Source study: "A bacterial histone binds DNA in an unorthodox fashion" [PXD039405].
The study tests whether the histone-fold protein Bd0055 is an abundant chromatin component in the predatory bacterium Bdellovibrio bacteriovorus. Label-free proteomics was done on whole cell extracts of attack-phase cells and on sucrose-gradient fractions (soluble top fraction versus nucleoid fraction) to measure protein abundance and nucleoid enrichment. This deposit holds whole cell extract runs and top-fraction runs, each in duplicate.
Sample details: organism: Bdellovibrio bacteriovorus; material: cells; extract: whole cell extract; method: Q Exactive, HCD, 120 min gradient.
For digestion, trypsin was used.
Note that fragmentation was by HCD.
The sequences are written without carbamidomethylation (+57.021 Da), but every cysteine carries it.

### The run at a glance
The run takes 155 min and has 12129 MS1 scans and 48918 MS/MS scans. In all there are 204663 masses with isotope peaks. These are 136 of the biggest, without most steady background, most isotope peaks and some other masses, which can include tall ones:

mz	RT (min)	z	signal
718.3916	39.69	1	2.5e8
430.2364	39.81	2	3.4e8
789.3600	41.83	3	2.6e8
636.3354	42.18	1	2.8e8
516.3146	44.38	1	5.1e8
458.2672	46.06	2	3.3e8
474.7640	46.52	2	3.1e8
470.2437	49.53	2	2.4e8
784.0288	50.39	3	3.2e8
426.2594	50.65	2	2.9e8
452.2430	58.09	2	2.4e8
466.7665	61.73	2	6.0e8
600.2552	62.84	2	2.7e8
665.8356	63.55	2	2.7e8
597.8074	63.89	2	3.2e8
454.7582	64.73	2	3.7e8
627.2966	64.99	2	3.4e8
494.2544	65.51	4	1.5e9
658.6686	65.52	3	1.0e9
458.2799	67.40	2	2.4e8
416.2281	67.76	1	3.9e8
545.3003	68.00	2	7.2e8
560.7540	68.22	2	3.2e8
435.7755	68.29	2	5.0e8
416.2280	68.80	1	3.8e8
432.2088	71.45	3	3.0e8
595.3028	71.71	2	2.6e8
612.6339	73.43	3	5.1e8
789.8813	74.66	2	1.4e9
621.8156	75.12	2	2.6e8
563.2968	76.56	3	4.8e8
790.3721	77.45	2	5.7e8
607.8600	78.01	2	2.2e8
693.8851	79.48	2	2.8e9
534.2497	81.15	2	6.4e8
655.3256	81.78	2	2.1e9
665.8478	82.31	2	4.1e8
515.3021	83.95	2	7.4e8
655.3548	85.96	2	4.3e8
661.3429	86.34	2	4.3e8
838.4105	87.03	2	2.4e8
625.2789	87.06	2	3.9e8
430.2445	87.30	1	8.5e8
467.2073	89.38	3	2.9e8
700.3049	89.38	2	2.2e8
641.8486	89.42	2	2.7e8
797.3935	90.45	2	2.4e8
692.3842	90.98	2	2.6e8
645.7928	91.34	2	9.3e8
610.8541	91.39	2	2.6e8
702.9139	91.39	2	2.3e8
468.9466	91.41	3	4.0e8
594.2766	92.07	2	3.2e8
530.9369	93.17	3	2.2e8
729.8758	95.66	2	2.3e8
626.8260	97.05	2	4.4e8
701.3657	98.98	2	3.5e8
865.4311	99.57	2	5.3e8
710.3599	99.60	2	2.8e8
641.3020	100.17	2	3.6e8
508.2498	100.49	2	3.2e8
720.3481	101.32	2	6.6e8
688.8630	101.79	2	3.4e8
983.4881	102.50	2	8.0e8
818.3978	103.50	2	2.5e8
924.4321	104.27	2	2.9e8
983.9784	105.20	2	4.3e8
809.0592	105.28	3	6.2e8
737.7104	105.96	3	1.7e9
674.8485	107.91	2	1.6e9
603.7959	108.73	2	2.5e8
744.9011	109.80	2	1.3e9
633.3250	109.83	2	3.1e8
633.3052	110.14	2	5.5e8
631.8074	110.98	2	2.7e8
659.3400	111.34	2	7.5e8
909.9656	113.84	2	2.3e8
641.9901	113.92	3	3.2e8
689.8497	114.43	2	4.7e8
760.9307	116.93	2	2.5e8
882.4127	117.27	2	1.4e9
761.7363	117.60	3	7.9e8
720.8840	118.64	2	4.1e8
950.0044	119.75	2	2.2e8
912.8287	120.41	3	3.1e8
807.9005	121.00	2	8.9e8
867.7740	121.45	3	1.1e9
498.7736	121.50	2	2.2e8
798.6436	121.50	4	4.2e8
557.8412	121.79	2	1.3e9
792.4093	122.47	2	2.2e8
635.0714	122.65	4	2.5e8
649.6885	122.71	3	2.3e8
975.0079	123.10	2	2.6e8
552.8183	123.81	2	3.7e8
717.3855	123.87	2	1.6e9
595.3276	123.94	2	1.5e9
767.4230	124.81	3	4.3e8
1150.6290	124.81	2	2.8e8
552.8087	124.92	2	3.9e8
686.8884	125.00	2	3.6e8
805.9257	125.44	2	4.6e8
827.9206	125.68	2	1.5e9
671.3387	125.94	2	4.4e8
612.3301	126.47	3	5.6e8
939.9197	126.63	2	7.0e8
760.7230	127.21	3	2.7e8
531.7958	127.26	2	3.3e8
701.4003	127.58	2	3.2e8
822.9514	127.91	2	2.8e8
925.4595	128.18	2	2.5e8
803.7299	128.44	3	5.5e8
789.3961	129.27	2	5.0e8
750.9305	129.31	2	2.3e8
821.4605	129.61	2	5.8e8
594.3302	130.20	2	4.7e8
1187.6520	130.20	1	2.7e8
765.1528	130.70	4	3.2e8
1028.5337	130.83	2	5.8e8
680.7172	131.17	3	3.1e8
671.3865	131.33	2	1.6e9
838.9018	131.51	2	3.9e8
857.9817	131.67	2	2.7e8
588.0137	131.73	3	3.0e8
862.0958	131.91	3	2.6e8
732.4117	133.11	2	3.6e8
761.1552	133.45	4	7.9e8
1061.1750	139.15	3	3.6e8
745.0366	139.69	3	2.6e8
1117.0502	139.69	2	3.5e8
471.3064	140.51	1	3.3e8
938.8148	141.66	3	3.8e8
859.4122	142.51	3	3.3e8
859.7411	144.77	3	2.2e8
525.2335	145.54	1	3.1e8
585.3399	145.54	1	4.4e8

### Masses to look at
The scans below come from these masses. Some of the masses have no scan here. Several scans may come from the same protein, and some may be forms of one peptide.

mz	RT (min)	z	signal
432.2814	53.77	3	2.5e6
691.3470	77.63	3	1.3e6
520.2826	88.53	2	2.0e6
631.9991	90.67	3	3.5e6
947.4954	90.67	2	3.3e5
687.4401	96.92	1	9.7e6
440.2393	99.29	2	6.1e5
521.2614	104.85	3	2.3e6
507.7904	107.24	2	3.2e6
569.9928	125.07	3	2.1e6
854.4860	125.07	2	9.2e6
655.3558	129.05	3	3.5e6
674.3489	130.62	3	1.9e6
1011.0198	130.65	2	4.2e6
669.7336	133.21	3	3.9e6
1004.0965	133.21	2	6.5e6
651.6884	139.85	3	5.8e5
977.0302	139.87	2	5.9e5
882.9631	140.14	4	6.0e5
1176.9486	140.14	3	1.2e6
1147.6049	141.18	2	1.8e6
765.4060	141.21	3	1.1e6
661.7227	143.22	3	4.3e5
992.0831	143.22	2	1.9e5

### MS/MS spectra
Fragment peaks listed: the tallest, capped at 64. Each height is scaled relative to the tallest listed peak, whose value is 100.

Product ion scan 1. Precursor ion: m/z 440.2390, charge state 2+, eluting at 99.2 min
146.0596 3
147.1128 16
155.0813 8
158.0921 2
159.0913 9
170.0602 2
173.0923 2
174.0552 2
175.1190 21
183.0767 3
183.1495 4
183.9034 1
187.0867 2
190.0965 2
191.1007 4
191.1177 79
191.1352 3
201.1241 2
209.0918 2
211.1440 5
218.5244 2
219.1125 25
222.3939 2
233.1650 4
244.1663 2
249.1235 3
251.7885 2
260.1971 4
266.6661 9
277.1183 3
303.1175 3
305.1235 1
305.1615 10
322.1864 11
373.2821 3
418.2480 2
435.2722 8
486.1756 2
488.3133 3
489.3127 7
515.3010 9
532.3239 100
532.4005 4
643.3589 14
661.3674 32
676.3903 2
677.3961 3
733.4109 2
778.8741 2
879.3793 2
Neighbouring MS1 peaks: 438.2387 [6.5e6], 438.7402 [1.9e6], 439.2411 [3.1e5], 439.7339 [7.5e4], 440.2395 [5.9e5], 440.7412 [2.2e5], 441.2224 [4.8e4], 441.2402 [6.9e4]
Peptide matches:
* AFEPLFR (secure, 99%)
Source protein: Putative hemolysins (hylB, Q6ML51)
Fragment ions:
146.0596 3 <unassigned>
147.1128 16 <unassigned>
155.0813 8 <unassigned>
158.0921 2 <y1-NH3>
159.0913 9 <unassigned>
170.0602 2 <unassigned>
173.0923 2 <unassigned>
174.0552 2 <unassigned>
175.1190 21 <y1>
183.0767 3 <unassigned>
183.1495 4 <internal PL-CO>
183.9034 1 <unassigned>
187.0867 2 <unassigned>
190.0965 2 <unassigned>
191.1007 4 <unassigned>
191.1177 79 <a2>
191.1352 3 <unassigned>
201.1241 2 <unassigned>
209.0918 2 <unassigned>
211.1440 5 <internal PL>
218.5244 2 <unassigned>
219.1125 25 <b2>
222.3939 2 <unassigned>
233.1650 4 <unassigned>
244.1663 2 <unassigned>
249.1235 3 <internal FE-CO>
251.7885 2 <unassigned>
260.1971 4 <unassigned>
266.6661 9 <y4(2+)>
277.1183 3 <internal FE>
303.1175 3 <unassigned>
305.1235 1 <unassigned>
305.1615 10 <y2-NH3>
322.1864 11 <y2>
373.2821 3 <unassigned>
418.2480 2 <y3-NH3>
435.2722 8 <y3>
486.1756 2 <unassigned>
488.3133 3 <unassigned>
489.3127 7 <unassigned>
515.3010 9 <y4-NH3>
532.3239 100 <y4>
532.4005 4 <unassigned>
643.3589 14 <y5-H2O>
661.3674 32 <y5>
676.3903 2 <unassigned>
677.3961 3 <unassigned>
733.4109 2 <unassigned>
778.8741 2 <unassigned>
879.3793 2 <unassigned>

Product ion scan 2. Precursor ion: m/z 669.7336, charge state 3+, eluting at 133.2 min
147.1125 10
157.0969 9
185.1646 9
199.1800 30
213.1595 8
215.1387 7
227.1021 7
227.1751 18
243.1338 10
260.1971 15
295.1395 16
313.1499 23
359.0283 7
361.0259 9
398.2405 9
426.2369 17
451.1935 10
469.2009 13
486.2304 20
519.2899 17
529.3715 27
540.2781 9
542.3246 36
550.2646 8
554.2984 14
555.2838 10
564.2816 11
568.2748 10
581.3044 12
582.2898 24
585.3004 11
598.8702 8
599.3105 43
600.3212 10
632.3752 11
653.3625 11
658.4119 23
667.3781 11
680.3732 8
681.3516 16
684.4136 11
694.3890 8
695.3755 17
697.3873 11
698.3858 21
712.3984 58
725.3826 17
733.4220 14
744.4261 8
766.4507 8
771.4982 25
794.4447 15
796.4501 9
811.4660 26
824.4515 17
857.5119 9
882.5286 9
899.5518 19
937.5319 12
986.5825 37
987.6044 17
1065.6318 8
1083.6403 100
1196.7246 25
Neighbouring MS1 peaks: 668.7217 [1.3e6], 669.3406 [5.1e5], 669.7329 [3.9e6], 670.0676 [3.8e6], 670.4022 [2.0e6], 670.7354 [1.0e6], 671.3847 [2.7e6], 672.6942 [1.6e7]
Peptide matches:
* ILGGGSNLVLPSQIEGLVLK (secure, 99%)
Source protein: UDP-N-acetylenolpyruvoylglucosamine reductase (murB, P61433)
Fragment ions:
147.1125 10 <y1>
157.0969 9 <unassigned>
185.1646 9 <internal LV-CO>
199.1800 30 <a2>
213.1595 8 <internal LV>
215.1387 7 <internal IE-CO>
227.1021 7 <unassigned>
227.1751 18 <b2>
243.1338 10 <internal IE>
260.1971 15 <y2>
295.1395 16 <internal PSQ-H2O>
313.1499 23 <internal PSQ>
359.0283 7 <unassigned>
361.0259 9 <unassigned>
398.2405 9 <b5>
426.2369 17 <internal LPSQ>
451.1935 10 <unassigned>
469.2009 13 <unassigned>
486.2304 20 <unassigned>
519.2899 17 <unassigned>
529.3715 27 <y5>
540.2781 9 <unassigned>
542.3246 36 <y10(2+)>
550.2646 8 <unassigned>
554.2984 14 <unassigned>
555.2838 10 <unassigned>
564.2816 11 <unassigned>
568.2748 10 <unassigned>
581.3044 12 <b7-H2O>
582.2898 24 <b7-NH3>
585.3004 11 <unassigned>
598.8702 8 <y11(2+)>
599.3105 43 <b7>
600.3212 10 <unassigned>
632.3752 11 <unassigned>
653.3625 11 <unassigned>
658.4119 23 <y6>
667.3781 11 <unassigned>
680.3732 8 <unassigned>
681.3516 16 <unassigned>
684.4136 11 <unassigned>
694.3890 8 <b8-H2O>
695.3755 17 <b8-NH3>
697.3873 11 <unassigned>
698.3858 21 <unassigned>
712.3984 58 <b8>
725.3826 17 <unassigned>
733.4220 14 <unassigned>
744.4261 8 <unassigned>
766.4507 8 <unassigned>
771.4982 25 <y7>
794.4447 15 <b9-NH3>
796.4501 9 <unassigned>
811.4660 26 <b9>
824.4515 17 <unassigned>
857.5119 9 <unassigned>
882.5286 9 <y8-NH3>
899.5518 19 <y8>
937.5319 12 <unassigned>
986.5825 37 <y9>
987.6044 17 <unassigned>
1065.6318 8 <y10-H2O>
1083.6403 100 <y10>
1196.7246 25 <y11>

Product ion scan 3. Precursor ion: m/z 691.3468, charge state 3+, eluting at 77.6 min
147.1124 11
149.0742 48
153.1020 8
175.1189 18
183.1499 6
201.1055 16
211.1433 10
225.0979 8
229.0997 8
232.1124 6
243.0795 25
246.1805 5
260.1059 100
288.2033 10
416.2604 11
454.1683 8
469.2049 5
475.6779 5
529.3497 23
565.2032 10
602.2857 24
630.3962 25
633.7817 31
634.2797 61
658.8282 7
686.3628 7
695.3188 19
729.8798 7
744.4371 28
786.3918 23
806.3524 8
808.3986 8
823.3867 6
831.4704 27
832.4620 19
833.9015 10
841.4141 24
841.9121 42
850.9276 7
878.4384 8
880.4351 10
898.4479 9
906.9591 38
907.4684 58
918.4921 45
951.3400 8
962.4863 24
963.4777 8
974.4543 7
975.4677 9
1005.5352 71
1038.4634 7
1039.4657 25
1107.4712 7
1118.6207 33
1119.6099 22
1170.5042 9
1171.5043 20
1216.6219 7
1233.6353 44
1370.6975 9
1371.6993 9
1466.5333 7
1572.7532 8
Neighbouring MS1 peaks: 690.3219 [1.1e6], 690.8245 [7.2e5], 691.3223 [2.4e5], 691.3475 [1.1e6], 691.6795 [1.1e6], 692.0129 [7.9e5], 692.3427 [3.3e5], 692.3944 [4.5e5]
Peptide matches:
* MQIQNSHDLSSSNTLQLR (secure, 99%)
Source protein: UDP-N-acetylenolpyruvoylglucosamine reductase (murB, P61433)
Fragment ions:
147.1124 11 <unassigned>
149.0742 48 <unassigned>
153.1020 8 <unassigned>
175.1189 18 <y1>
183.1499 6 <unassigned>
201.1055 16 <unassigned>
211.1433 10 <unassigned>
225.0979 8 <internal SH>
229.0997 8 <unassigned>
232.1124 6 <a2>
243.0795 25 <b2-NH3>
246.1805 5 <unassigned>
260.1059 100 <b2>
288.2033 10 <y2>
416.2604 11 <y3>
454.1683 8 <internal NSHD>
469.2049 5 <unassigned>
475.6779 5 <unassigned>
529.3497 23 <y4>
565.2032 10 <unassigned>
602.2857 24 <unassigned>
630.3962 25 <y5>
633.7817 31 <unassigned>
634.2797 61 <unassigned>
658.8282 7 <unassigned>
686.3628 7 <unassigned>
695.3188 19 <unassigned>
729.8798 7 <unassigned>
744.4371 28 <y6>
786.3918 23 <y14(2+)>
806.3524 8 <unassigned>
808.3986 8 <unassigned>
823.3867 6 <unassigned>
831.4704 27 <y7>
832.4620 19 <unassigned>
833.9015 10 <unassigned>
841.4141 24 <y15-H2O(2+)>
841.9121 42 <y15-NH3(2+)>
850.9276 7 <unassigned>
878.4384 8 <unassigned>
880.4351 10 <unassigned>
898.4479 9 <y16-NH3(2+)>
906.9591 38 <y16(2+)>
907.4684 58 <y16(2+) 13C>
918.4921 45 <y8>
951.3400 8 <unassigned>
962.4863 24 <y17-NH3(2+)>
963.4777 8 <unassigned>
974.4543 7 <unassigned>
975.4677 9 <unassigned>
1005.5352 71 <y9>
1038.4634 7 <unassigned>
1039.4657 25 <unassigned>
1107.4712 7 <unassigned>
1118.6207 33 <y10>
1119.6099 22 <unassigned>
1170.5042 9 <unassigned>
1171.5043 20 <unassigned>
1216.6219 7 <y11-NH3>
1233.6353 44 <y11>
1370.6975 9 <y12>
1371.6993 9 <y12 13C>
1466.5333 7 <unassigned>
1572.7532 8 <unassigned>

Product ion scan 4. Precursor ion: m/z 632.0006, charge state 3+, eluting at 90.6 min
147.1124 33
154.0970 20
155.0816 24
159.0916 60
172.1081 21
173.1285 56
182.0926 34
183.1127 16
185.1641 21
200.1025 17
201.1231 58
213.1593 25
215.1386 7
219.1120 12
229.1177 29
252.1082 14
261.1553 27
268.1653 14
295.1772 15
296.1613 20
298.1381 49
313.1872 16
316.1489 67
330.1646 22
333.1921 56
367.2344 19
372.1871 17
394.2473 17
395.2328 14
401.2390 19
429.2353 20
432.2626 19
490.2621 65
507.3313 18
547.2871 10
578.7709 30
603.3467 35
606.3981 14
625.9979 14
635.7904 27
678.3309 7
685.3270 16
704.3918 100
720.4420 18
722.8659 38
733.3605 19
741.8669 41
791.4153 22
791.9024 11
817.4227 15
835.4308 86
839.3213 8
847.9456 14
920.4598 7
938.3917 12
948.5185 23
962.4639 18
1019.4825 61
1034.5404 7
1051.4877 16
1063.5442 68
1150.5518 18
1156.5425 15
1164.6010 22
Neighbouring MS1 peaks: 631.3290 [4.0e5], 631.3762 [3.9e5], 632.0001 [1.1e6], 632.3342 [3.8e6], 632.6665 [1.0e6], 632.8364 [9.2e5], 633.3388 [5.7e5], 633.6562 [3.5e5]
Peptide matches:
* QALVLVNHGGATADDVWK (secure, 99%)
Source protein: UDP-N-acetylenolpyruvoylglucosamine reductase (murB, P61433)
Fragment ions:
147.1124 33 <y1>
154.0970 20 <unassigned>
155.0816 24 <unassigned>
159.0916 60 <W immonium>
172.1081 21 <a2>
173.1285 56 <unassigned>
182.0926 34 <b2-H2O>
183.1127 16 <unassigned>
185.1641 21 <internal LV-CO>
200.1025 17 <b2>
201.1231 58 <unassigned>
213.1593 25 <internal LV>
215.1386 7 <unassigned>
219.1120 12 <unassigned>
229.1177 29 <unassigned>
252.1082 14 <internal NH>
261.1553 27 <unassigned>
268.1653 14 <unassigned>
295.1772 15 <b3-H2O>
296.1613 20 <b3-NH3>
298.1381 49 <unassigned>
313.1872 16 <b3>
316.1489 67 <unassigned>
330.1646 22 <unassigned>
333.1921 56 <y2>
367.2344 19 <unassigned>
372.1871 17 <unassigned>
394.2473 17 <b4-H2O>
395.2328 14 <b4-NH3>
401.2390 19 <unassigned>
429.2353 20 <unassigned>
432.2626 19 <y3>
490.2621 65 <unassigned>
507.3313 18 <b5-H2O>
547.2871 10 <y4>
578.7709 30 <y11(2+)>
603.3467 35 <unassigned>
606.3981 14 <b6-H2O>
625.9979 14 <p-H2O(3+)>
635.7904 27 <y12(2+)>
678.3309 7 <unassigned>
685.3270 16 <y13(2+)>
704.3918 100 <unassigned>
720.4420 18 <b7-H2O>
722.8659 38 <b15-H2O(2+)>
733.3605 19 <y6>
741.8669 41 <y14(2+)>
791.4153 22 <y15(2+)>
791.9024 11 <unassigned>
817.4227 15 <unassigned>
835.4308 86 <unassigned>
839.3213 8 <unassigned>
847.9456 14 <y16(2+)>
920.4598 7 <unassigned>
938.3917 12 <unassigned>
948.5185 23 <unassigned>
962.4639 18 <y9>
1019.4825 61 <y10>
1034.5404 7 <unassigned>
1051.4877 16 <unassigned>
1063.5442 68 <unassigned>
1150.5518 18 <unassigned>
1156.5425 15 <y11>
1164.6010 22 <unassigned>

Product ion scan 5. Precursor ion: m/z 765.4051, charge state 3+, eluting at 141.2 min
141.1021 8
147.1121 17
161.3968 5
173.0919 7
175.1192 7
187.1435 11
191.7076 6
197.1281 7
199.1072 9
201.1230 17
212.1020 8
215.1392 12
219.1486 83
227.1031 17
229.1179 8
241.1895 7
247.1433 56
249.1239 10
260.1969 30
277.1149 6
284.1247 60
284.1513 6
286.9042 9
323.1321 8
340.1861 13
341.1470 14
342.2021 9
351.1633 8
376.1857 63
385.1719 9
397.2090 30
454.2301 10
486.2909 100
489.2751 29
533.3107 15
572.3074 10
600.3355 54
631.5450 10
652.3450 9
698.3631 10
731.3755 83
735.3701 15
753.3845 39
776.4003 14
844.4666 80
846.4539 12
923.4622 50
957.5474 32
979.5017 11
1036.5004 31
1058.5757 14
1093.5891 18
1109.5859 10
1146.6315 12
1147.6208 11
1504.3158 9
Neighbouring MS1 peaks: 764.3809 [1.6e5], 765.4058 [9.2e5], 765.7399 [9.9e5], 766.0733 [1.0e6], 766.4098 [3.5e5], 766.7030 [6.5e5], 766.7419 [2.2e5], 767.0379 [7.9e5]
Peptide matches:
* FVELYTPADLSTLLMNPELK (secure, 99%)
Source protein: UDP-N-acetylenolpyruvoylglucosamine reductase (murB, P61433)
Fragment ions:
141.1021 8 <unassigned>
147.1121 17 <y1>
161.3968 5 <unassigned>
173.0919 7 <unassigned>
175.1192 7 <unassigned>
187.1435 11 <internal TL-CO>
191.7076 6 <unassigned>
197.1281 7 <internal TL-H2O>
199.1072 9 <internal TP>
201.1230 17 <internal LS>
212.1020 8 <internal NP>
215.1392 12 <internal TL>
219.1486 83 <a2>
227.1031 17 <internal PE>
229.1179 8 <internal VE>
241.1895 7 <unassigned>
247.1433 56 <b2>
249.1239 10 <unassigned>
260.1969 30 <y2>
277.1149 6 <unassigned>
284.1247 60 <internal PAD>
284.1513 6 <unassigned>
286.9042 9 <unassigned>
323.1321 8 <unassigned>
340.1861 13 <internal PEL>
341.1470 14 <internal NPE>
342.2021 9 <internal VEL>
351.1633 8 <unassigned>
376.1857 63 <b3>
385.1719 9 <internal TPAD>
397.2090 30 <internal PADL>
454.2301 10 <internal NPEL>
486.2909 100 <y4>
489.2751 29 <b4>
533.3107 15 <unassigned>
572.3074 10 <unassigned>
600.3355 54 <y5>
631.5450 10 <unassigned>
652.3450 9 <b5>
698.3631 10 <unassigned>
731.3755 83 <y6>
735.3701 15 <b6-H2O>
753.3845 39 <b6>
776.4003 14 <unassigned>
844.4666 80 <y7>
846.4539 12 <unassigned>
923.4622 50 <unassigned>
957.5474 32 <y8>
979.5017 11 <unassigned>
1036.5004 31 <b9>
1058.5757 14 <y9>
1093.5891 18 <unassigned>
1109.5859 10 <unassigned>
1146.6315 12 <unassigned>
1147.6208 11 <unassigned>
1504.3158 9 <unassigned>

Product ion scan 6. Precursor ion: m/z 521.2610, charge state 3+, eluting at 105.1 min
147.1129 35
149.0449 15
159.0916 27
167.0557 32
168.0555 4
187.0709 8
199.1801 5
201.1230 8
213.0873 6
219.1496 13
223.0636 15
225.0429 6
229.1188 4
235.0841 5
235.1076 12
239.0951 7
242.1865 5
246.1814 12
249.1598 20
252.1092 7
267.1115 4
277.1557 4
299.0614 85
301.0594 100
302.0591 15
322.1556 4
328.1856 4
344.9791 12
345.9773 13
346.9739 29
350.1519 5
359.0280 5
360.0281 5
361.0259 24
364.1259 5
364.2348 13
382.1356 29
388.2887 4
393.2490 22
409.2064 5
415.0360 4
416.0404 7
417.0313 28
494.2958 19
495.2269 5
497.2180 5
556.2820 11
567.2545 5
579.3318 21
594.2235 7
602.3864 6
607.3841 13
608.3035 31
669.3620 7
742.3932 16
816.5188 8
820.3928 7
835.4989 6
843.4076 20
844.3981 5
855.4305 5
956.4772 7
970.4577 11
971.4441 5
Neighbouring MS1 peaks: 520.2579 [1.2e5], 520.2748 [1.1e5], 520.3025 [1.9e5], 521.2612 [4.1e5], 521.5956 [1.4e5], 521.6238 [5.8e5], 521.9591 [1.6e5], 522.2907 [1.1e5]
Peptide matches:
* LIHEDPDYWFVK (secure, 99%)
Source protein: UDP-N-acetylenolpyruvoylglucosamine reductase (murB, P61433)
Fragment ions:
147.1129 35 <y1>
149.0449 15 <unassigned>
159.0916 27 <W immonium>
167.0557 32 <unassigned>
168.0555 4 <unassigned>
187.0709 8 <unassigned>
199.1801 5 <a2>
201.1230 8 <unassigned>
213.0873 6 <unassigned>
219.1496 13 <unassigned>
223.0636 15 <unassigned>
225.0429 6 <unassigned>
229.1188 4 <unassigned>
235.0841 5 <unassigned>
235.1076 12 <unassigned>
239.0951 7 <unassigned>
242.1865 5 <unassigned>
246.1814 12 <y2>
249.1598 20 <unassigned>
252.1092 7 <unassigned>
267.1115 4 <unassigned>
277.1557 4 <unassigned>
299.0614 85 <unassigned>
301.0594 100 <unassigned>
302.0591 15 <unassigned>
322.1556 4 <unassigned>
328.1856 4 <unassigned>
344.9791 12 <unassigned>
345.9773 13 <unassigned>
346.9739 29 <unassigned>
350.1519 5 <unassigned>
359.0280 5 <unassigned>
360.0281 5 <unassigned>
361.0259 24 <unassigned>
364.1259 5 <internal HED-H2O>
364.2348 13 <b3>
382.1356 29 <internal HED>
388.2887 4 <unassigned>
393.2490 22 <y3>
409.2064 5 <unassigned>
415.0360 4 <unassigned>
416.0404 7 <unassigned>
417.0313 28 <unassigned>
494.2958 19 <unassigned>
495.2269 5 <unassigned>
497.2180 5 <internal YWF>
556.2820 11 <unassigned>
567.2545 5 <unassigned>
579.3318 21 <y4>
594.2235 7 <unassigned>
602.3864 6 <unassigned>
607.3841 13 <unassigned>
608.3035 31 <b5>
669.3620 7 <unassigned>
742.3932 16 <y5>
816.5188 8 <unassigned>
820.3928 7 <unassigned>
835.4989 6 <unassigned>
843.4076 20 <unassigned>
844.3981 5 <unassigned>
855.4305 5 <unassigned>
956.4772 7 <unassigned>
970.4577 11 <unassigned>
971.4441 5 <unassigned>

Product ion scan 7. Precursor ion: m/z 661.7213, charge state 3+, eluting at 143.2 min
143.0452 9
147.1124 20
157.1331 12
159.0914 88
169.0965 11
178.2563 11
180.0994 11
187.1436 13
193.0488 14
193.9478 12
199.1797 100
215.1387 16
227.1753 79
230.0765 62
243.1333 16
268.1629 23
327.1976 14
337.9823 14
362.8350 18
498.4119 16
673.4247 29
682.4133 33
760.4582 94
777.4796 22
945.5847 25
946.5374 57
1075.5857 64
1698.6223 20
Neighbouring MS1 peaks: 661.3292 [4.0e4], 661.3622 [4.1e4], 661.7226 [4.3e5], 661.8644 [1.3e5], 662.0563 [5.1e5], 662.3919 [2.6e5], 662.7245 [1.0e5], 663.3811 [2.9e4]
Peptide matches:
* LLSPAVTILEWSTNVVLK (probable, 90%)
Source protein: Putative hemolysins (hylB, Q6ML51)
Fragment ions:
143.0452 9 <unassigned>
147.1124 20 <y1>
157.1331 12 <unassigned>
159.0914 88 <W immonium>
169.0965 11 <internal PA>
178.2563 11 <unassigned>
180.0994 11 <unassigned>
187.1436 13 <internal TI-CO>
193.0488 14 <unassigned>
193.9478 12 <unassigned>
199.1797 100 <a2>
215.1387 16 <internal TI>
227.1753 79 <b2>
230.0765 62 <unassigned>
243.1333 16 <internal LE>
268.1629 23 <unassigned>
327.1976 14 <unassigned>
337.9823 14 <unassigned>
362.8350 18 <unassigned>
498.4119 16 <unassigned>
673.4247 29 <y6>
682.4133 33 <b7>
760.4582 94 <y7>
777.4796 22 <unassigned>
945.5847 25 <unassigned>
946.5374 57 <y8>
1075.5857 64 <y9>
1698.6223 20 <unassigned>

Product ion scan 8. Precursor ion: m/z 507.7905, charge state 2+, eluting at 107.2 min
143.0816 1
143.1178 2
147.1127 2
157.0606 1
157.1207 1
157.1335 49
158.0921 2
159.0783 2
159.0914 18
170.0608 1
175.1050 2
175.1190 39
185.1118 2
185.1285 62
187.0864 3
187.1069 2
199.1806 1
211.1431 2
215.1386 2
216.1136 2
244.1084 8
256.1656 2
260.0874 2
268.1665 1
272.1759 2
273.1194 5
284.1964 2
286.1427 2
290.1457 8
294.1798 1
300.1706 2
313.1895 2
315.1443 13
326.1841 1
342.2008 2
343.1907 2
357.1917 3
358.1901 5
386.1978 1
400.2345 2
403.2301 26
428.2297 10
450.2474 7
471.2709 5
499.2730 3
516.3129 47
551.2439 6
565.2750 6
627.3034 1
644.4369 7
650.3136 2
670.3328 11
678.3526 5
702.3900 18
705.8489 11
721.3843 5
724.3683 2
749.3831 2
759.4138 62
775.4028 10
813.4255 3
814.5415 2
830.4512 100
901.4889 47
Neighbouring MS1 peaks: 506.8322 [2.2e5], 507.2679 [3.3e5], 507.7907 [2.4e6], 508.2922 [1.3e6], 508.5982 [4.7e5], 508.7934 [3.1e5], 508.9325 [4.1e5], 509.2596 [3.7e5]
Peptide matches:
* LAAGWLIDR (secure, 99%)
Source protein: UDP-N-acetylenolpyruvoylglucosamine reductase (murB, P61433)
Fragment ions:
143.0816 1 <internal AA>
143.1178 2 <unassigned>
147.1127 2 <unassigned>
157.0606 1 <unassigned>
157.1207 1 <unassigned>
157.1335 49 <a2>
158.0921 2 <y1-NH3>
159.0783 2 <unassigned>
159.0914 18 <W immonium>
170.0608 1 <unassigned>
175.1050 2 <unassigned>
175.1190 39 <y1>
185.1118 2 <unassigned>
185.1285 62 <b2>
187.0864 3 <unassigned>
187.1069 2 <unassigned>
199.1806 1 <unassigned>
211.1431 2 <unassigned>
215.1386 2 <unassigned>
216.1136 2 <internal GW-CO>
244.1084 8 <internal GW>
256.1656 2 <b3>
260.0874 2 <unassigned>
268.1665 1 <unassigned>
272.1759 2 <internal WL-CO>
273.1194 5 <y2-NH3>
284.1964 2 <unassigned>
286.1427 2 <unassigned>
290.1457 8 <y2>
294.1798 1 <unassigned>
300.1706 2 <internal WL>
313.1895 2 <b4>
315.1443 13 <internal AGW>
326.1841 1 <unassigned>
342.2008 2 <internal LID>
343.1907 2 <y5-NH3(2+)>
357.1917 3 <internal GWL>
358.1901 5 <unassigned>
386.1978 1 <unassigned>
400.2345 2 <unassigned>
403.2301 26 <y3>
428.2297 10 <internal AGWL>
450.2474 7 <unassigned>
471.2709 5 <unassigned>
499.2730 3 <unassigned>
516.3129 47 <y4>
551.2439 6 <unassigned>
565.2750 6 <unassigned>
627.3034 1 <unassigned>
644.4369 7 <unassigned>
650.3136 2 <unassigned>
670.3328 11 <unassigned>
678.3526 5 <unassigned>
702.3900 18 <y5>
705.8489 11 <unassigned>
721.3843 5 <unassigned>
724.3683 2 <unassigned>
749.3831 2 <unassigned>
759.4138 62 <y6>
775.4028 10 <unassigned>
813.4255 3 <y7-NH3>
814.5415 2 <unassigned>
830.4512 100 <y7>
901.4889 47 <y8>

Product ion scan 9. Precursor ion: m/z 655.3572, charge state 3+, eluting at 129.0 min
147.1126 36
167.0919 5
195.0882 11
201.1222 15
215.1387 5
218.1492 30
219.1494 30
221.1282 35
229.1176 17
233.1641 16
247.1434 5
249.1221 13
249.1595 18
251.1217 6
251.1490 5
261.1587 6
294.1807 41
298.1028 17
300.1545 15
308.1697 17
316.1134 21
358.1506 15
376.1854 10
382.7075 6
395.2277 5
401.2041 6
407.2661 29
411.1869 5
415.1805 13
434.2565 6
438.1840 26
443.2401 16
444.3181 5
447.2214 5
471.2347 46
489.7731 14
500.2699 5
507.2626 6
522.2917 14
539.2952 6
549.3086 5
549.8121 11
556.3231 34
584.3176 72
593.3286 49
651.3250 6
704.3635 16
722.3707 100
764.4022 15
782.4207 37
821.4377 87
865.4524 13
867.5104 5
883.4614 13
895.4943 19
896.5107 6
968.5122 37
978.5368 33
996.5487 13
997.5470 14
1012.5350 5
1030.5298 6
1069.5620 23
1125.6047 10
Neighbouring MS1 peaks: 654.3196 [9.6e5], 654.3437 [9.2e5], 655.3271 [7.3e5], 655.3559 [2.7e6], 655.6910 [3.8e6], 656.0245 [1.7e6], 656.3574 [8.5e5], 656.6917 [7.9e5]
Peptide matches:
* LYGHLPTLTFVEADLFK (secure, 99%)
Source protein: Methyltransferase domain-containing protein (Bd3584, Q6MHG2)
Fragment ions:
147.1126 36 <y1>
167.0919 5 <internal GH-CO>
195.0882 11 <internal GH>
201.1222 15 <internal VE-CO>
215.1387 5 <internal TL>
218.1492 30 <unassigned>
219.1494 30 <internal FV-CO>
221.1282 35 <internal TF-CO>
229.1176 17 <internal VE>
233.1641 16 <internal LF-CO>
247.1434 5 <internal FV>
249.1221 13 <internal TF>
249.1595 18 <a2>
251.1217 6 <unassigned>
251.1490 5 <internal HL>
261.1587 6 <internal LF>
294.1807 41 <y2>
298.1028 17 <internal EAD-H2O>
300.1545 15 <internal VEA>
308.1697 17 <internal GHL>
316.1134 21 <internal EAD>
358.1506 15 <internal YGH>
376.1854 10 <internal FVE>
382.7075 6 <b7-H2O(2+)>
395.2277 5 <unassigned>
401.2041 6 <unassigned>
407.2661 29 <y3>
411.1869 5 <unassigned>
415.1805 13 <internal VEAD>
434.2565 6 <unassigned>
438.1840 26 <unassigned>
443.2401 16 <a4>
444.3181 5 <unassigned>
447.2214 5 <internal FVEA>
471.2347 46 <b4>
489.7731 14 <b9-H2O(2+)>
500.2699 5 <unassigned>
507.2626 6 <unassigned>
522.2917 14 <y4>
539.2952 6 <unassigned>
549.3086 5 <unassigned>
549.8121 11 <unassigned>
556.3231 34 <a5>
584.3176 72 <b5>
593.3286 49 <y5>
651.3250 6 <unassigned>
704.3635 16 <y6-H2O>
722.3707 100 <y6>
764.4022 15 <b7-H2O>
782.4207 37 <b7>
821.4377 87 <y7>
865.4524 13 <unassigned>
867.5104 5 <a8>
883.4614 13 <unassigned>
895.4943 19 <b8>
896.5107 6 <unassigned>
968.5122 37 <y8>
978.5368 33 <b9-H2O>
996.5487 13 <b9>
997.5470 14 <b9 13C>
1012.5350 5 <unassigned>
1030.5298 6 <unassigned>
1069.5620 23 <y9>
1125.6047 10 <b10-H2O>

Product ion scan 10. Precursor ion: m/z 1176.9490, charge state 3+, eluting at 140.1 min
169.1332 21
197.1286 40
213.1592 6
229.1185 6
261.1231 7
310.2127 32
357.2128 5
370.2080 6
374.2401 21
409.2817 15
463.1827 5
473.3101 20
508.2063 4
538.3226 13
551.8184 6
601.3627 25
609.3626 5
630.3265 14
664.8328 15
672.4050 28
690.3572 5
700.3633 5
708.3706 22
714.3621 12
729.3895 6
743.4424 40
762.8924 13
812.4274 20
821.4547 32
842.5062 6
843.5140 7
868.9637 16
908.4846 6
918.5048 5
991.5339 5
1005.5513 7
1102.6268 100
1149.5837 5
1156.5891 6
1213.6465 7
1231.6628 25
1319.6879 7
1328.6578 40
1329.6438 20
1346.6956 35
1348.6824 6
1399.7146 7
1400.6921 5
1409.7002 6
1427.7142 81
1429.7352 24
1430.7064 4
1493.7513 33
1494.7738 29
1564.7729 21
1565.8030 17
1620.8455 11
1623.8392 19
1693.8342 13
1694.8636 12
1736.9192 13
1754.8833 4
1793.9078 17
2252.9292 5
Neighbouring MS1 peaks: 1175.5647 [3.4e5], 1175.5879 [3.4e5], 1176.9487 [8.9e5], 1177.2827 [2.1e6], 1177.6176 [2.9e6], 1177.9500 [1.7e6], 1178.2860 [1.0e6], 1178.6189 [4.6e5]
Peptide matches:
* IHEGGTLLSTFGDVPVIVEAFDEPYVAAQVNLK (secure, 99%)
Source protein: Methyltransferase domain-containing protein (Bd3584, Q6MHG2)
Fragment ions:
169.1332 21 <internal VP-CO>
197.1286 40 <internal VP>
213.1592 6 <internal VI>
229.1185 6 <internal VE>
261.1231 7 <internal PY>
310.2127 32 <internal PVI>
357.2128 5 <y3-NH3>
370.2080 6 <internal VAAQ>
374.2401 21 <y3>
409.2817 15 <internal VPVI>
463.1827 5 <internal EAFD>
473.3101 20 <y4>
508.2063 4 <unassigned>
538.3226 13 <internal PVIVE>
551.8184 6 <y10(2+)>
601.3627 25 <y5>
609.3626 5 <internal PVIVEA>
630.3265 14 <internal PYVAAQ>
664.8328 15 <b13(2+)>
672.4050 28 <y6>
690.3572 5 <b7-H2O>
700.3633 5 <unassigned>
708.3706 22 <b7>
714.3621 12 <b14(2+)>
729.3895 6 <unassigned>
743.4424 40 <y7>
762.8924 13 <b15(2+)>
812.4274 20 <b16(2+)>
821.4547 32 <b8>
842.5062 6 <y8>
843.5140 7 <unassigned>
868.9637 16 <b17(2+)>
908.4846 6 <b9>
918.5048 5 <b18(2+)>
991.5339 5 <b10-H2O>
1005.5513 7 <unassigned>
1102.6268 100 <y10>
1149.5837 5 <b22(2+)>
1156.5891 6 <b11>
1213.6465 7 <y11-H2O>
1231.6628 25 <y11>
1319.6879 7 <unassigned>
1328.6578 40 <b13>
1329.6438 20 <y12-NH3>
1346.6956 35 <y12>
1348.6824 6 <unassigned>
1399.7146 7 <a14>
1400.6921 5 <unassigned>
1409.7002 6 <b14-H2O>
1427.7142 81 <b14>
1429.7352 24 <unassigned>
1430.7064 4 <unassigned>
1493.7513 33 <y13>
1494.7738 29 <unassigned>
1564.7729 21 <y14>
1565.8030 17 <unassigned>
1620.8455 11 <unassigned>
1623.8392 19 <b16>
1693.8342 13 <y15>
1694.8636 12 <unassigned>
1736.9192 13 <b17>
1754.8833 4 <unassigned>
1793.9078 17 <unassigned>
2252.9292 5 <unassigned>

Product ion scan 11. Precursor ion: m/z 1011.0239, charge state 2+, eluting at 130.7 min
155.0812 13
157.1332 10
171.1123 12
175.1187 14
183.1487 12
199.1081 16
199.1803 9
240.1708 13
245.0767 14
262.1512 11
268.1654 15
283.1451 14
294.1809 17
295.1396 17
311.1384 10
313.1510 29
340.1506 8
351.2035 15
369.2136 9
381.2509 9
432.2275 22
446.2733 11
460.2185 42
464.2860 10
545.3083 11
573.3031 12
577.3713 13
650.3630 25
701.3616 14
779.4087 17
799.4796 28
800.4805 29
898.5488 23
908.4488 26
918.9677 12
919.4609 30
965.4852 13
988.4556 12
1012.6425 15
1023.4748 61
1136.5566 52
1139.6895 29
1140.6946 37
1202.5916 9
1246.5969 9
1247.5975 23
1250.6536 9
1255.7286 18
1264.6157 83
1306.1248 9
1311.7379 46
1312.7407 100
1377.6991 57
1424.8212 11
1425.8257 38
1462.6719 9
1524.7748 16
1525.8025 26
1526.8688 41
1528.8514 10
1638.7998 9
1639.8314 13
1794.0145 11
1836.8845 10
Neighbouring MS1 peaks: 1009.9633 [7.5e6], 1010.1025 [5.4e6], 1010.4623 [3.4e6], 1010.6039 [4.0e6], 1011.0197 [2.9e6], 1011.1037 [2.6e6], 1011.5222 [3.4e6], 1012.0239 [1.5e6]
Peptide matches:
* AIPTNFIQIDEEGFALSR (secure, 99%)
Source protein: Methyltransferase domain-containing protein (Bd3584, Q6MHG2)
Fragment ions:
155.0812 13 <unassigned>
157.1332 10 <a2>
171.1123 12 <unassigned>
175.1187 14 <y1>
183.1487 12 <unassigned>
199.1081 16 <unassigned>
199.1803 9 <unassigned>
240.1708 13 <unassigned>
245.0767 14 <unassigned>
262.1512 11 <y2>
268.1654 15 <unassigned>
283.1451 14 <unassigned>
294.1809 17 <unassigned>
295.1396 17 <internal PTN-H2O>
311.1384 10 <unassigned>
313.1510 29 <internal PTN>
340.1506 8 <unassigned>
351.2035 15 <unassigned>
369.2136 9 <unassigned>
381.2509 9 <unassigned>
432.2275 22 <unassigned>
446.2733 11 <y4>
460.2185 42 <internal PTNF>
464.2860 10 <unassigned>
545.3083 11 <unassigned>
573.3031 12 <internal PTNFI>
577.3713 13 <unassigned>
650.3630 25 <y6>
701.3616 14 <internal PTNFIQ>
779.4087 17 <y7>
799.4796 28 <unassigned>
800.4805 29 <unassigned>
898.5488 23 <unassigned>
908.4488 26 <y8>
918.9677 12 <y16(2+)>
919.4609 30 <unassigned>
965.4852 13 <unassigned>
988.4556 12 <unassigned>
1012.6425 15 <unassigned>
1023.4748 61 <y9>
1136.5566 52 <y10>
1139.6895 29 <unassigned>
1140.6946 37 <unassigned>
1202.5916 9 <unassigned>
1246.5969 9 <y11-H2O>
1247.5975 23 <y11-NH3>
1250.6536 9 <unassigned>
1255.7286 18 <unassigned>
1264.6157 83 <y11>
1306.1248 9 <unassigned>
1311.7379 46 <unassigned>
1312.7407 100 <unassigned>
1377.6991 57 <y12>
1424.8212 11 <unassigned>
1425.8257 38 <unassigned>
1462.6719 9 <unassigned>
1524.7748 16 <y13>
1525.8025 26 <unassigned>
1526.8688 41 <unassigned>
1528.8514 10 <unassigned>
1638.7998 9 <y14>
1639.8314 13 <unassigned>
1794.0145 11 <unassigned>
1836.8845 10 <unassigned>

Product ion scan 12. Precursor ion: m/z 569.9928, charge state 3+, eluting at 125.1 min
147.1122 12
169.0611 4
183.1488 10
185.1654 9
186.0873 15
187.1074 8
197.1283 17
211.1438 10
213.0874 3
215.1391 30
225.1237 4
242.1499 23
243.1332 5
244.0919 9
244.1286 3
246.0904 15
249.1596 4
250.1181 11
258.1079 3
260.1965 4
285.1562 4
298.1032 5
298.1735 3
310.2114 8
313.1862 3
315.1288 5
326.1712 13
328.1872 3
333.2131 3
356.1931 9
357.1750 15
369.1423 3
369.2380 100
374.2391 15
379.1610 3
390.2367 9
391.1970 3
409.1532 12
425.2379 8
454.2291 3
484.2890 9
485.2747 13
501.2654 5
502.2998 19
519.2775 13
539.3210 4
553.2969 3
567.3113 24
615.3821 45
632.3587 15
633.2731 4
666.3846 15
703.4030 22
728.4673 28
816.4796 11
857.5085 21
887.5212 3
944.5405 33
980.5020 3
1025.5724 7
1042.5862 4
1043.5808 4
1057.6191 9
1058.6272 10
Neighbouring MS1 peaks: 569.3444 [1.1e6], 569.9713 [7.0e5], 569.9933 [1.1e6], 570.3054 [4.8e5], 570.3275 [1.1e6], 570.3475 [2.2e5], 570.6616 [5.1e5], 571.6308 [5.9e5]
Peptide matches:
* IQDPIVGQEILQNLK (probable, 95%)
Source protein: Methyltransferase domain-containing protein (Bd3584, Q6MHG2)
Fragment ions:
147.1122 12 <y1>
169.0611 4 <unassigned>
183.1488 10 <unassigned>
185.1654 9 <unassigned>
186.0873 15 <unassigned>
187.1074 8 <unassigned>
197.1283 17 <unassigned>
211.1438 10 <unassigned>
213.0874 3 <unassigned>
215.1391 30 <unassigned>
225.1237 4 <b2-NH3>
242.1499 23 <b2>
243.1332 5 <unassigned>
244.0919 9 <unassigned>
244.1286 3 <unassigned>
246.0904 15 <unassigned>
249.1596 4 <unassigned>
250.1181 11 <unassigned>
258.1079 3 <unassigned>
260.1965 4 <y2>
285.1562 4 <internal VGQ>
298.1032 5 <unassigned>
298.1735 3 <unassigned>
310.2114 8 <internal PIV>
313.1862 3 <unassigned>
315.1288 5 <internal GQE>
326.1712 13 <internal DPI>
328.1872 3 <unassigned>
333.2131 3 <unassigned>
356.1931 9 <internal LQN>
357.1750 15 <b3>
369.1423 3 <unassigned>
369.2380 100 <unassigned>
374.2391 15 <y3>
379.1610 3 <unassigned>
390.2367 9 <unassigned>
391.1970 3 <unassigned>
409.1532 12 <unassigned>
425.2379 8 <internal DPIV>
454.2291 3 <b4>
484.2890 9 <y4-H2O>
485.2747 13 <y4-NH3>
501.2654 5 <unassigned>
502.2998 19 <y4>
519.2775 13 <unassigned>
539.3210 4 <a5>
553.2969 3 <unassigned>
567.3113 24 <b5>
615.3821 45 <y5>
632.3587 15 <unassigned>
633.2731 4 <unassigned>
666.3846 15 <b6>
703.4030 22 <unassigned>
728.4673 28 <y6>
816.4796 11 <unassigned>
857.5085 21 <y7>
887.5212 3 <unassigned>
944.5405 33 <unassigned>
980.5020 3 <b9>
1025.5724 7 <unassigned>
1042.5862 4 <y9>
1043.5808 4 <y9 13C>
1057.6191 9 <unassigned>
1058.6272 10 <unassigned>

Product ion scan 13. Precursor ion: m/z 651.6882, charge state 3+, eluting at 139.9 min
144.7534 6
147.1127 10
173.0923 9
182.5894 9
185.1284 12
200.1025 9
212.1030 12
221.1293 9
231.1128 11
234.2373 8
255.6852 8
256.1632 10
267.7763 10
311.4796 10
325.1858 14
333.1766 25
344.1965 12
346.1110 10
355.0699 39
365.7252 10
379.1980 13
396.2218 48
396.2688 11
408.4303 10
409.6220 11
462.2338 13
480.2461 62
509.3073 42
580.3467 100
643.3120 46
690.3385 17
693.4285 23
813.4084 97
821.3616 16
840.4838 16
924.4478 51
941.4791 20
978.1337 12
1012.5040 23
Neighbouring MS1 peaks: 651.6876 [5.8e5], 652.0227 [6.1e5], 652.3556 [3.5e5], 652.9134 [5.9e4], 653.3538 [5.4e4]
Peptide matches:
* NPLAIALFTAQGLYFGEK (secure, 99%)
Source protein: Putative hemolysins (hylB, Q6ML51)
Fragment ions:
144.7534 6 <unassigned>
147.1127 10 <y1>
173.0923 9 <internal TA>
182.5894 9 <unassigned>
185.1284 12 <internal LA>
200.1025 9 <internal AQ>
212.1030 12 <b2>
221.1293 9 <unassigned>
231.1128 11 <unassigned>
234.2373 8 <unassigned>
255.6852 8 <unassigned>
256.1632 10 <internal AIA>
267.7763 10 <unassigned>
311.4796 10 <unassigned>
325.1858 14 <b3>
333.1766 25 <y3>
344.1965 12 <unassigned>
346.1110 10 <unassigned>
355.0699 39 <unassigned>
365.7252 10 <unassigned>
379.1980 13 <b4-NH3>
396.2218 48 <b4>
396.2688 11 <unassigned>
408.4303 10 <unassigned>
409.6220 11 <unassigned>
462.2338 13 <y4-H2O>
480.2461 62 <y4>
509.3073 42 <b5>
580.3467 100 <b6>
643.3120 46 <y5>
690.3385 17 <unassigned>
693.4285 23 <b7>
813.4084 97 <y7>
821.3616 16 <unassigned>
840.4838 16 <b8>
924.4478 51 <y8-NH3>
941.4791 20 <y8>
978.1337 12 <unassigned>
1012.5040 23 <y9>

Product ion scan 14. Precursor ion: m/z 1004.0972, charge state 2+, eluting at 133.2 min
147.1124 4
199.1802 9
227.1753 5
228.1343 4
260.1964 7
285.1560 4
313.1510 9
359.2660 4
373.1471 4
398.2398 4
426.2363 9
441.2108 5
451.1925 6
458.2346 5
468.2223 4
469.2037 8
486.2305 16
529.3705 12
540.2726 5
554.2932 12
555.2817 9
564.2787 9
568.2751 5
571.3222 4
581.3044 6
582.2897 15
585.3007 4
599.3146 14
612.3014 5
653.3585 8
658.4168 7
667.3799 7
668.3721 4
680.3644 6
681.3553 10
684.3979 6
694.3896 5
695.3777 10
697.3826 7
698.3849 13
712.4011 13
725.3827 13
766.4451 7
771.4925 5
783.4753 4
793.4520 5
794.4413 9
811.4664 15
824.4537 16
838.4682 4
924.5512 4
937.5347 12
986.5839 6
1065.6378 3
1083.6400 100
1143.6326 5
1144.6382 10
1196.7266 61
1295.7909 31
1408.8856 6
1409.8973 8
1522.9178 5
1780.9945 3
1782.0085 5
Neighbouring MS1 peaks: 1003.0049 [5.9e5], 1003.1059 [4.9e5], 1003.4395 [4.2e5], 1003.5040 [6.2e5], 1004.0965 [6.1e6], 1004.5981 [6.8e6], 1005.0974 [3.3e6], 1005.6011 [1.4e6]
The same neutral mass as scan 2, in a different charge state and at about the same time. Shared peaks include scan 2's y1, y2, y5, y6, y7, y9, y10 and y11.
Peptide matches:
* ILGGGSNLVLPSQIEGLVLK (secure, 99%)
Source protein: UDP-N-acetylenolpyruvoylglucosamine reductase (murB, P61433)
Fragment ions:
147.1124 4 <y1>
199.1802 9 <a2>
227.1753 5 <b2>
228.1343 4 <internal NL>
260.1964 7 <y2>
285.1560 4 <internal LGGG>
313.1510 9 <internal PSQ>
359.2660 4 <y3>
373.1471 4 <unassigned>
398.2398 4 <b5>
426.2363 9 <internal LPSQ>
441.2108 5 <unassigned>
451.1925 6 <unassigned>
458.2346 5 <unassigned>
468.2223 4 <unassigned>
469.2037 8 <unassigned>
486.2305 16 <unassigned>
529.3705 12 <y5>
540.2726 5 <unassigned>
554.2932 12 <unassigned>
555.2817 9 <unassigned>
564.2787 9 <unassigned>
568.2751 5 <unassigned>
571.3222 4 <a7>
581.3044 6 <b7-H2O>
582.2897 15 <b7-NH3>
585.3007 4 <unassigned>
599.3146 14 <b7>
612.3014 5 <internal PSQIEG>
653.3585 8 <unassigned>
658.4168 7 <y6>
667.3799 7 <unassigned>
668.3721 4 <unassigned>
680.3644 6 <unassigned>
681.3553 10 <unassigned>
684.3979 6 <unassigned>
694.3896 5 <b8-H2O>
695.3777 10 <b8-NH3>
697.3826 7 <unassigned>
698.3849 13 <unassigned>
712.4011 13 <b8>
725.3827 13 <unassigned>
766.4451 7 <unassigned>
771.4925 5 <y7>
783.4753 4 <a9>
793.4520 5 <b9-H2O>
794.4413 9 <b9-NH3>
811.4664 15 <b9>
824.4537 16 <unassigned>
838.4682 4 <unassigned>
924.5512 4 <b10>
937.5347 12 <unassigned>
986.5839 6 <y9>
1065.6378 3 <y10-H2O>
1083.6400 100 <y10>
1143.6326 5 <unassigned>
1144.6382 10 <unassigned>
1196.7266 61 <y11>
1295.7909 31 <y12>
1408.8856 6 <y13>
1409.8973 8 <y13 13C>
1522.9178 5 <y14>
1780.9945 3 <unassigned>
1782.0085 5 <unassigned>

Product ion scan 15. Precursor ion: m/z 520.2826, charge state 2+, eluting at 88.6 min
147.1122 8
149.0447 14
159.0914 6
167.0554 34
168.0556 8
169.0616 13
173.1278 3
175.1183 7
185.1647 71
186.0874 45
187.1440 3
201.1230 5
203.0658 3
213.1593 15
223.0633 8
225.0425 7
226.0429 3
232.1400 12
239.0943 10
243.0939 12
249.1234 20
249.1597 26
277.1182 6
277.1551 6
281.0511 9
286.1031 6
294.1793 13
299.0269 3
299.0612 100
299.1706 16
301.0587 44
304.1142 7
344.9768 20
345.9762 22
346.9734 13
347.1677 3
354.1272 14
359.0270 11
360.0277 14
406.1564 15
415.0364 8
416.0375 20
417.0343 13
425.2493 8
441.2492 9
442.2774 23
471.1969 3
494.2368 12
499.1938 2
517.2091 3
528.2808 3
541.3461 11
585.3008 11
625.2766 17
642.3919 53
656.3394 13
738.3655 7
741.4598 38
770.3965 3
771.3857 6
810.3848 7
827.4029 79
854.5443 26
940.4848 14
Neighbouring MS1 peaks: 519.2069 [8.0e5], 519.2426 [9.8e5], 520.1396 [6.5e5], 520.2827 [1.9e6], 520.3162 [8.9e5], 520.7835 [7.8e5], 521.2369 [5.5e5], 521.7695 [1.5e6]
Peptide matches:
* VIGNAGSFFK (secure, 99%)
Source protein: UDP-N-acetylenolpyruvoylglucosamine reductase (murB, P61433)
Fragment ions:
147.1122 8 <y1>
149.0447 14 <unassigned>
159.0914 6 <unassigned>
167.0554 34 <unassigned>
168.0556 8 <unassigned>
169.0616 13 <unassigned>
173.1278 3 <unassigned>
175.1183 7 <unassigned>
185.1647 71 <a2>
186.0874 45 <unassigned>
187.1440 3 <unassigned>
201.1230 5 <unassigned>
203.0658 3 <unassigned>
213.1593 15 <b2>
223.0633 8 <unassigned>
225.0425 7 <unassigned>
226.0429 3 <unassigned>
232.1400 12 <unassigned>
239.0943 10 <unassigned>
243.0939 12 <unassigned>
249.1234 20 <unassigned>
249.1597 26 <unassigned>
277.1182 6 <unassigned>
277.1551 6 <y2-NH3>
281.0511 9 <unassigned>
286.1031 6 <unassigned>
294.1793 13 <y2>
299.0269 3 <unassigned>
299.0612 100 <unassigned>
299.1706 16 <unassigned>
301.0587 44 <unassigned>
304.1142 7 <unassigned>
344.9768 20 <unassigned>
345.9762 22 <unassigned>
346.9734 13 <unassigned>
347.1677 3 <unassigned>
354.1272 14 <unassigned>
359.0270 11 <unassigned>
360.0277 14 <unassigned>
406.1564 15 <unassigned>
415.0364 8 <unassigned>
416.0375 20 <unassigned>
417.0343 13 <unassigned>
425.2493 8 <unassigned>
441.2492 9 <y3>
442.2774 23 <unassigned>
471.1969 3 <unassigned>
494.2368 12 <unassigned>
499.1938 2 <unassigned>
517.2091 3 <unassigned>
528.2808 3 <y4>
541.3461 11 <unassigned>
585.3008 11 <y5>
625.2766 17 <unassigned>
642.3919 53 <unassigned>
656.3394 13 <y6>
738.3655 7 <unassigned>
741.4598 38 <unassigned>
770.3965 3 <unassigned>
771.3857 6 <unassigned>
810.3848 7 <y8-NH3>
827.4029 79 <y8>
854.5443 26 <unassigned>
940.4848 14 <y9>

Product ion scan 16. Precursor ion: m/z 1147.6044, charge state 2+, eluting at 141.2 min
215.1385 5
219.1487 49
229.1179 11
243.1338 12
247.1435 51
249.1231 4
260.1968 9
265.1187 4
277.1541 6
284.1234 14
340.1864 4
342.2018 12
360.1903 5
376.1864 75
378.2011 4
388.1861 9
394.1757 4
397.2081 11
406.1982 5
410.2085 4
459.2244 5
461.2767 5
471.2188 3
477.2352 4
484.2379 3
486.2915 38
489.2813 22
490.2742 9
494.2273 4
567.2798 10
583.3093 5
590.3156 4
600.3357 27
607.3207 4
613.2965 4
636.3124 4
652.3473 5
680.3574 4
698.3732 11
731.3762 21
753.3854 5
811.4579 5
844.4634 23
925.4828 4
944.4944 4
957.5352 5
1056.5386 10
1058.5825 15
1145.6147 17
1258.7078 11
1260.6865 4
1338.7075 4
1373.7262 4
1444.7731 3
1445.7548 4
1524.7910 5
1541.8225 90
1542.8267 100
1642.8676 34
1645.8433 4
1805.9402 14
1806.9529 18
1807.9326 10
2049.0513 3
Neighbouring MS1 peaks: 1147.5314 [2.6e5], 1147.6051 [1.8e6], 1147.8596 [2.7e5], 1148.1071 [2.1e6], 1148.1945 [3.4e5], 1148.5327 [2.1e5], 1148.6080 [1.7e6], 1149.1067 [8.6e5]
The same neutral mass as scan 5, at another charge and at about the same time. Recurring here: scan 5's b6, y2, y4, y5, y6, y7, y8 and y9.
Peptide matches:
* FVELYTPADLSTLLMNPELK (secure, 99%)
Source protein: UDP-N-acetylenolpyruvoylglucosamine reductase (murB, P61433)
Fragment ions:
215.1385 5 <internal TL>
219.1487 49 <a2>
229.1179 11 <internal VE>
243.1338 12 <internal EL>
247.1435 51 <b2>
249.1231 4 <unassigned>
260.1968 9 <y2>
265.1187 4 <internal YT>
277.1541 6 <internal LY>
284.1234 14 <internal PAD>
340.1864 4 <internal PEL>
342.2018 12 <internal VEL>
360.1903 5 <internal LYT-H2O>
376.1864 75 <b3>
378.2011 4 <internal LYT>
388.1861 9 <internal ELY-H2O>
394.1757 4 <unassigned>
397.2081 11 <internal PADL>
406.1982 5 <internal ELY>
410.2085 4 <unassigned>
459.2244 5 <unassigned>
461.2767 5 <unassigned>
471.2188 3 <unassigned>
477.2352 4 <unassigned>
484.2379 3 <internal PADLS>
486.2915 38 <y4>
489.2813 22 <unassigned>
490.2742 9 <unassigned>
494.2273 4 <unassigned>
567.2798 10 <unassigned>
583.3093 5 <y5-NH3>
590.3156 4 <unassigned>
600.3357 27 <y5>
607.3207 4 <unassigned>
613.2965 4 <unassigned>
636.3124 4 <unassigned>
652.3473 5 <unassigned>
680.3574 4 <unassigned>
698.3732 11 <unassigned>
731.3762 21 <y6>
753.3854 5 <b6>
811.4579 5 <unassigned>
844.4634 23 <y7>
925.4828 4 <unassigned>
944.4944 4 <unassigned>
957.5352 5 <y8>
1056.5386 10 <unassigned>
1058.5825 15 <y9>
1145.6147 17 <y10>
1258.7078 11 <y11>
1260.6865 4 <unassigned>
1338.7075 4 <unassigned>
1373.7262 4 <y12>
1444.7731 3 <y13>
1445.7548 4 <unassigned>
1524.7910 5 <y14-NH3>
1541.8225 90 <y14>
1542.8267 100 <y14 13C>
1642.8676 34 <y15>
1645.8433 4 <unassigned>
1805.9402 14 <y16>
1806.9529 18 <y16 13C>
1807.9326 10 <unassigned>
2049.0513 3 <unassigned>

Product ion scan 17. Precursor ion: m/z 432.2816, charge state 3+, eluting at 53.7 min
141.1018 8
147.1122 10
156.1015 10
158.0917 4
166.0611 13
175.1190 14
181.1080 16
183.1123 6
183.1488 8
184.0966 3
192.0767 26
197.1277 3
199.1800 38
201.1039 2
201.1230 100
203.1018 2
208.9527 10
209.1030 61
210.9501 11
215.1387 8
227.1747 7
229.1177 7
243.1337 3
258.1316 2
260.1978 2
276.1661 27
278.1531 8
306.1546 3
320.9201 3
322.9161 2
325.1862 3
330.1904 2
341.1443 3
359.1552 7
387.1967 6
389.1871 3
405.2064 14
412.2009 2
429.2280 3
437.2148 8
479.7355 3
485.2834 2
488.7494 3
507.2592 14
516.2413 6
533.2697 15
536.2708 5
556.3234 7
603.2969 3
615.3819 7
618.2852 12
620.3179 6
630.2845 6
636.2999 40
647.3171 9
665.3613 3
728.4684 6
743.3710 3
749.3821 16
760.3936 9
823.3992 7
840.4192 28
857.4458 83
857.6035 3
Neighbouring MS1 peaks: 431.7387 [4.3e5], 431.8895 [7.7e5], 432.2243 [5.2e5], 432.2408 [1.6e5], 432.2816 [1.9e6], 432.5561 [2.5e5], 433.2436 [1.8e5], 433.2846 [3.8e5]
Peptide matches: not identified
A peptide near this m/z would explain some peaks: DIAHPLNQETR [z=3] - y1 175.1190, b2 229.1177, y2 276.1661, y3 405.2064, b4 437.2148, y4 533.2697, y6 760.3936, y7 857.4458

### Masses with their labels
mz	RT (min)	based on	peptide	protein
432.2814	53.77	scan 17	unknown	-
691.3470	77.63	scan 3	MQIQNSHDLSSSNTLQLR	murB
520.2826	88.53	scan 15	VIGNAGSFFK	murB
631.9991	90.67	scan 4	QALVLVNHGGATADDVWK	murB
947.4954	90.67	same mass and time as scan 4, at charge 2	QALVLVNHGGATADDVWK	murB
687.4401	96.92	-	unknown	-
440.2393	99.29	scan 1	AFEPLFR	hylB
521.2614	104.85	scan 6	LIHEDPDYWFVK	murB
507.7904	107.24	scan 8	LAAGWLIDR	murB
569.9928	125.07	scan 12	IQDPIVGQEILQNLK	Methyltransferase domain-containing protein (Q6MHG2)
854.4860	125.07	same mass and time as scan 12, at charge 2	IQDPIVGQEILQNLK	Methyltransferase domain-containing protein (Q6MHG2)
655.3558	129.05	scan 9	LYGHLPTLTFVEADLFK	Methyltransferase domain-containing protein (Q6MHG2)
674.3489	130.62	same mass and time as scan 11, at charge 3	AIPTNFIQIDEEGFALSR	Methyltransferase domain-containing protein (Q6MHG2)
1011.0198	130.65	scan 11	AIPTNFIQIDEEGFALSR	Methyltransferase domain-containing protein (Q6MHG2)
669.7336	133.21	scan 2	ILGGGSNLVLPSQIEGLVLK	murB
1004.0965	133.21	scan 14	ILGGGSNLVLPSQIEGLVLK	murB
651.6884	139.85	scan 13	NPLAIALFTAQGLYFGEK	hylB
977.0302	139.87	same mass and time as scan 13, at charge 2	NPLAIALFTAQGLYFGEK	hylB
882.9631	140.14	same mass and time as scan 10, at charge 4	IHEGGTLLSTFGDVPVIVEAFDEPYVAAQVNLK	Methyltransferase domain-containing protein (Q6MHG2)
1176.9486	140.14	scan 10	IHEGGTLLSTFGDVPVIVEAFDEPYVAAQVNLK	Methyltransferase domain-containing protein (Q6MHG2)
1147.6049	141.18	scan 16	FVELYTPADLSTLLMNPELK	murB
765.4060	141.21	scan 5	FVELYTPADLSTLLMNPELK	murB
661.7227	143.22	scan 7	LLSPAVTILEWSTNVVLK	hylB
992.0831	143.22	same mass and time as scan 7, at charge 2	LLSPAVTILEWSTNVVLK	hylB

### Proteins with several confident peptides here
- Scans 1, 7 and 13: 3 peptides of Putative hemolysins (hylB, Q6ML51). These scans cover residues 128-163 and 277-283 of its 343 residues.
- Scans 2, 3, 4, 5, 6, 8, 14, 15 and 16: 7 peptides of UDP-N-acetylenolpyruvoylglucosamine reductase (murB, P61433). These scans cover residues 1-18, 24-43, 49-68, 76-87, 231-240, 270-278 and 295-312 of its 336 residues.
- Scans 9, 10, 11 and 12: 4 peptides of Methyltransferase domain-containing protein (Bd3584, Q6MHG2). These scans cover residues 2-19, 23-70 and 229-245 of its 345 residues.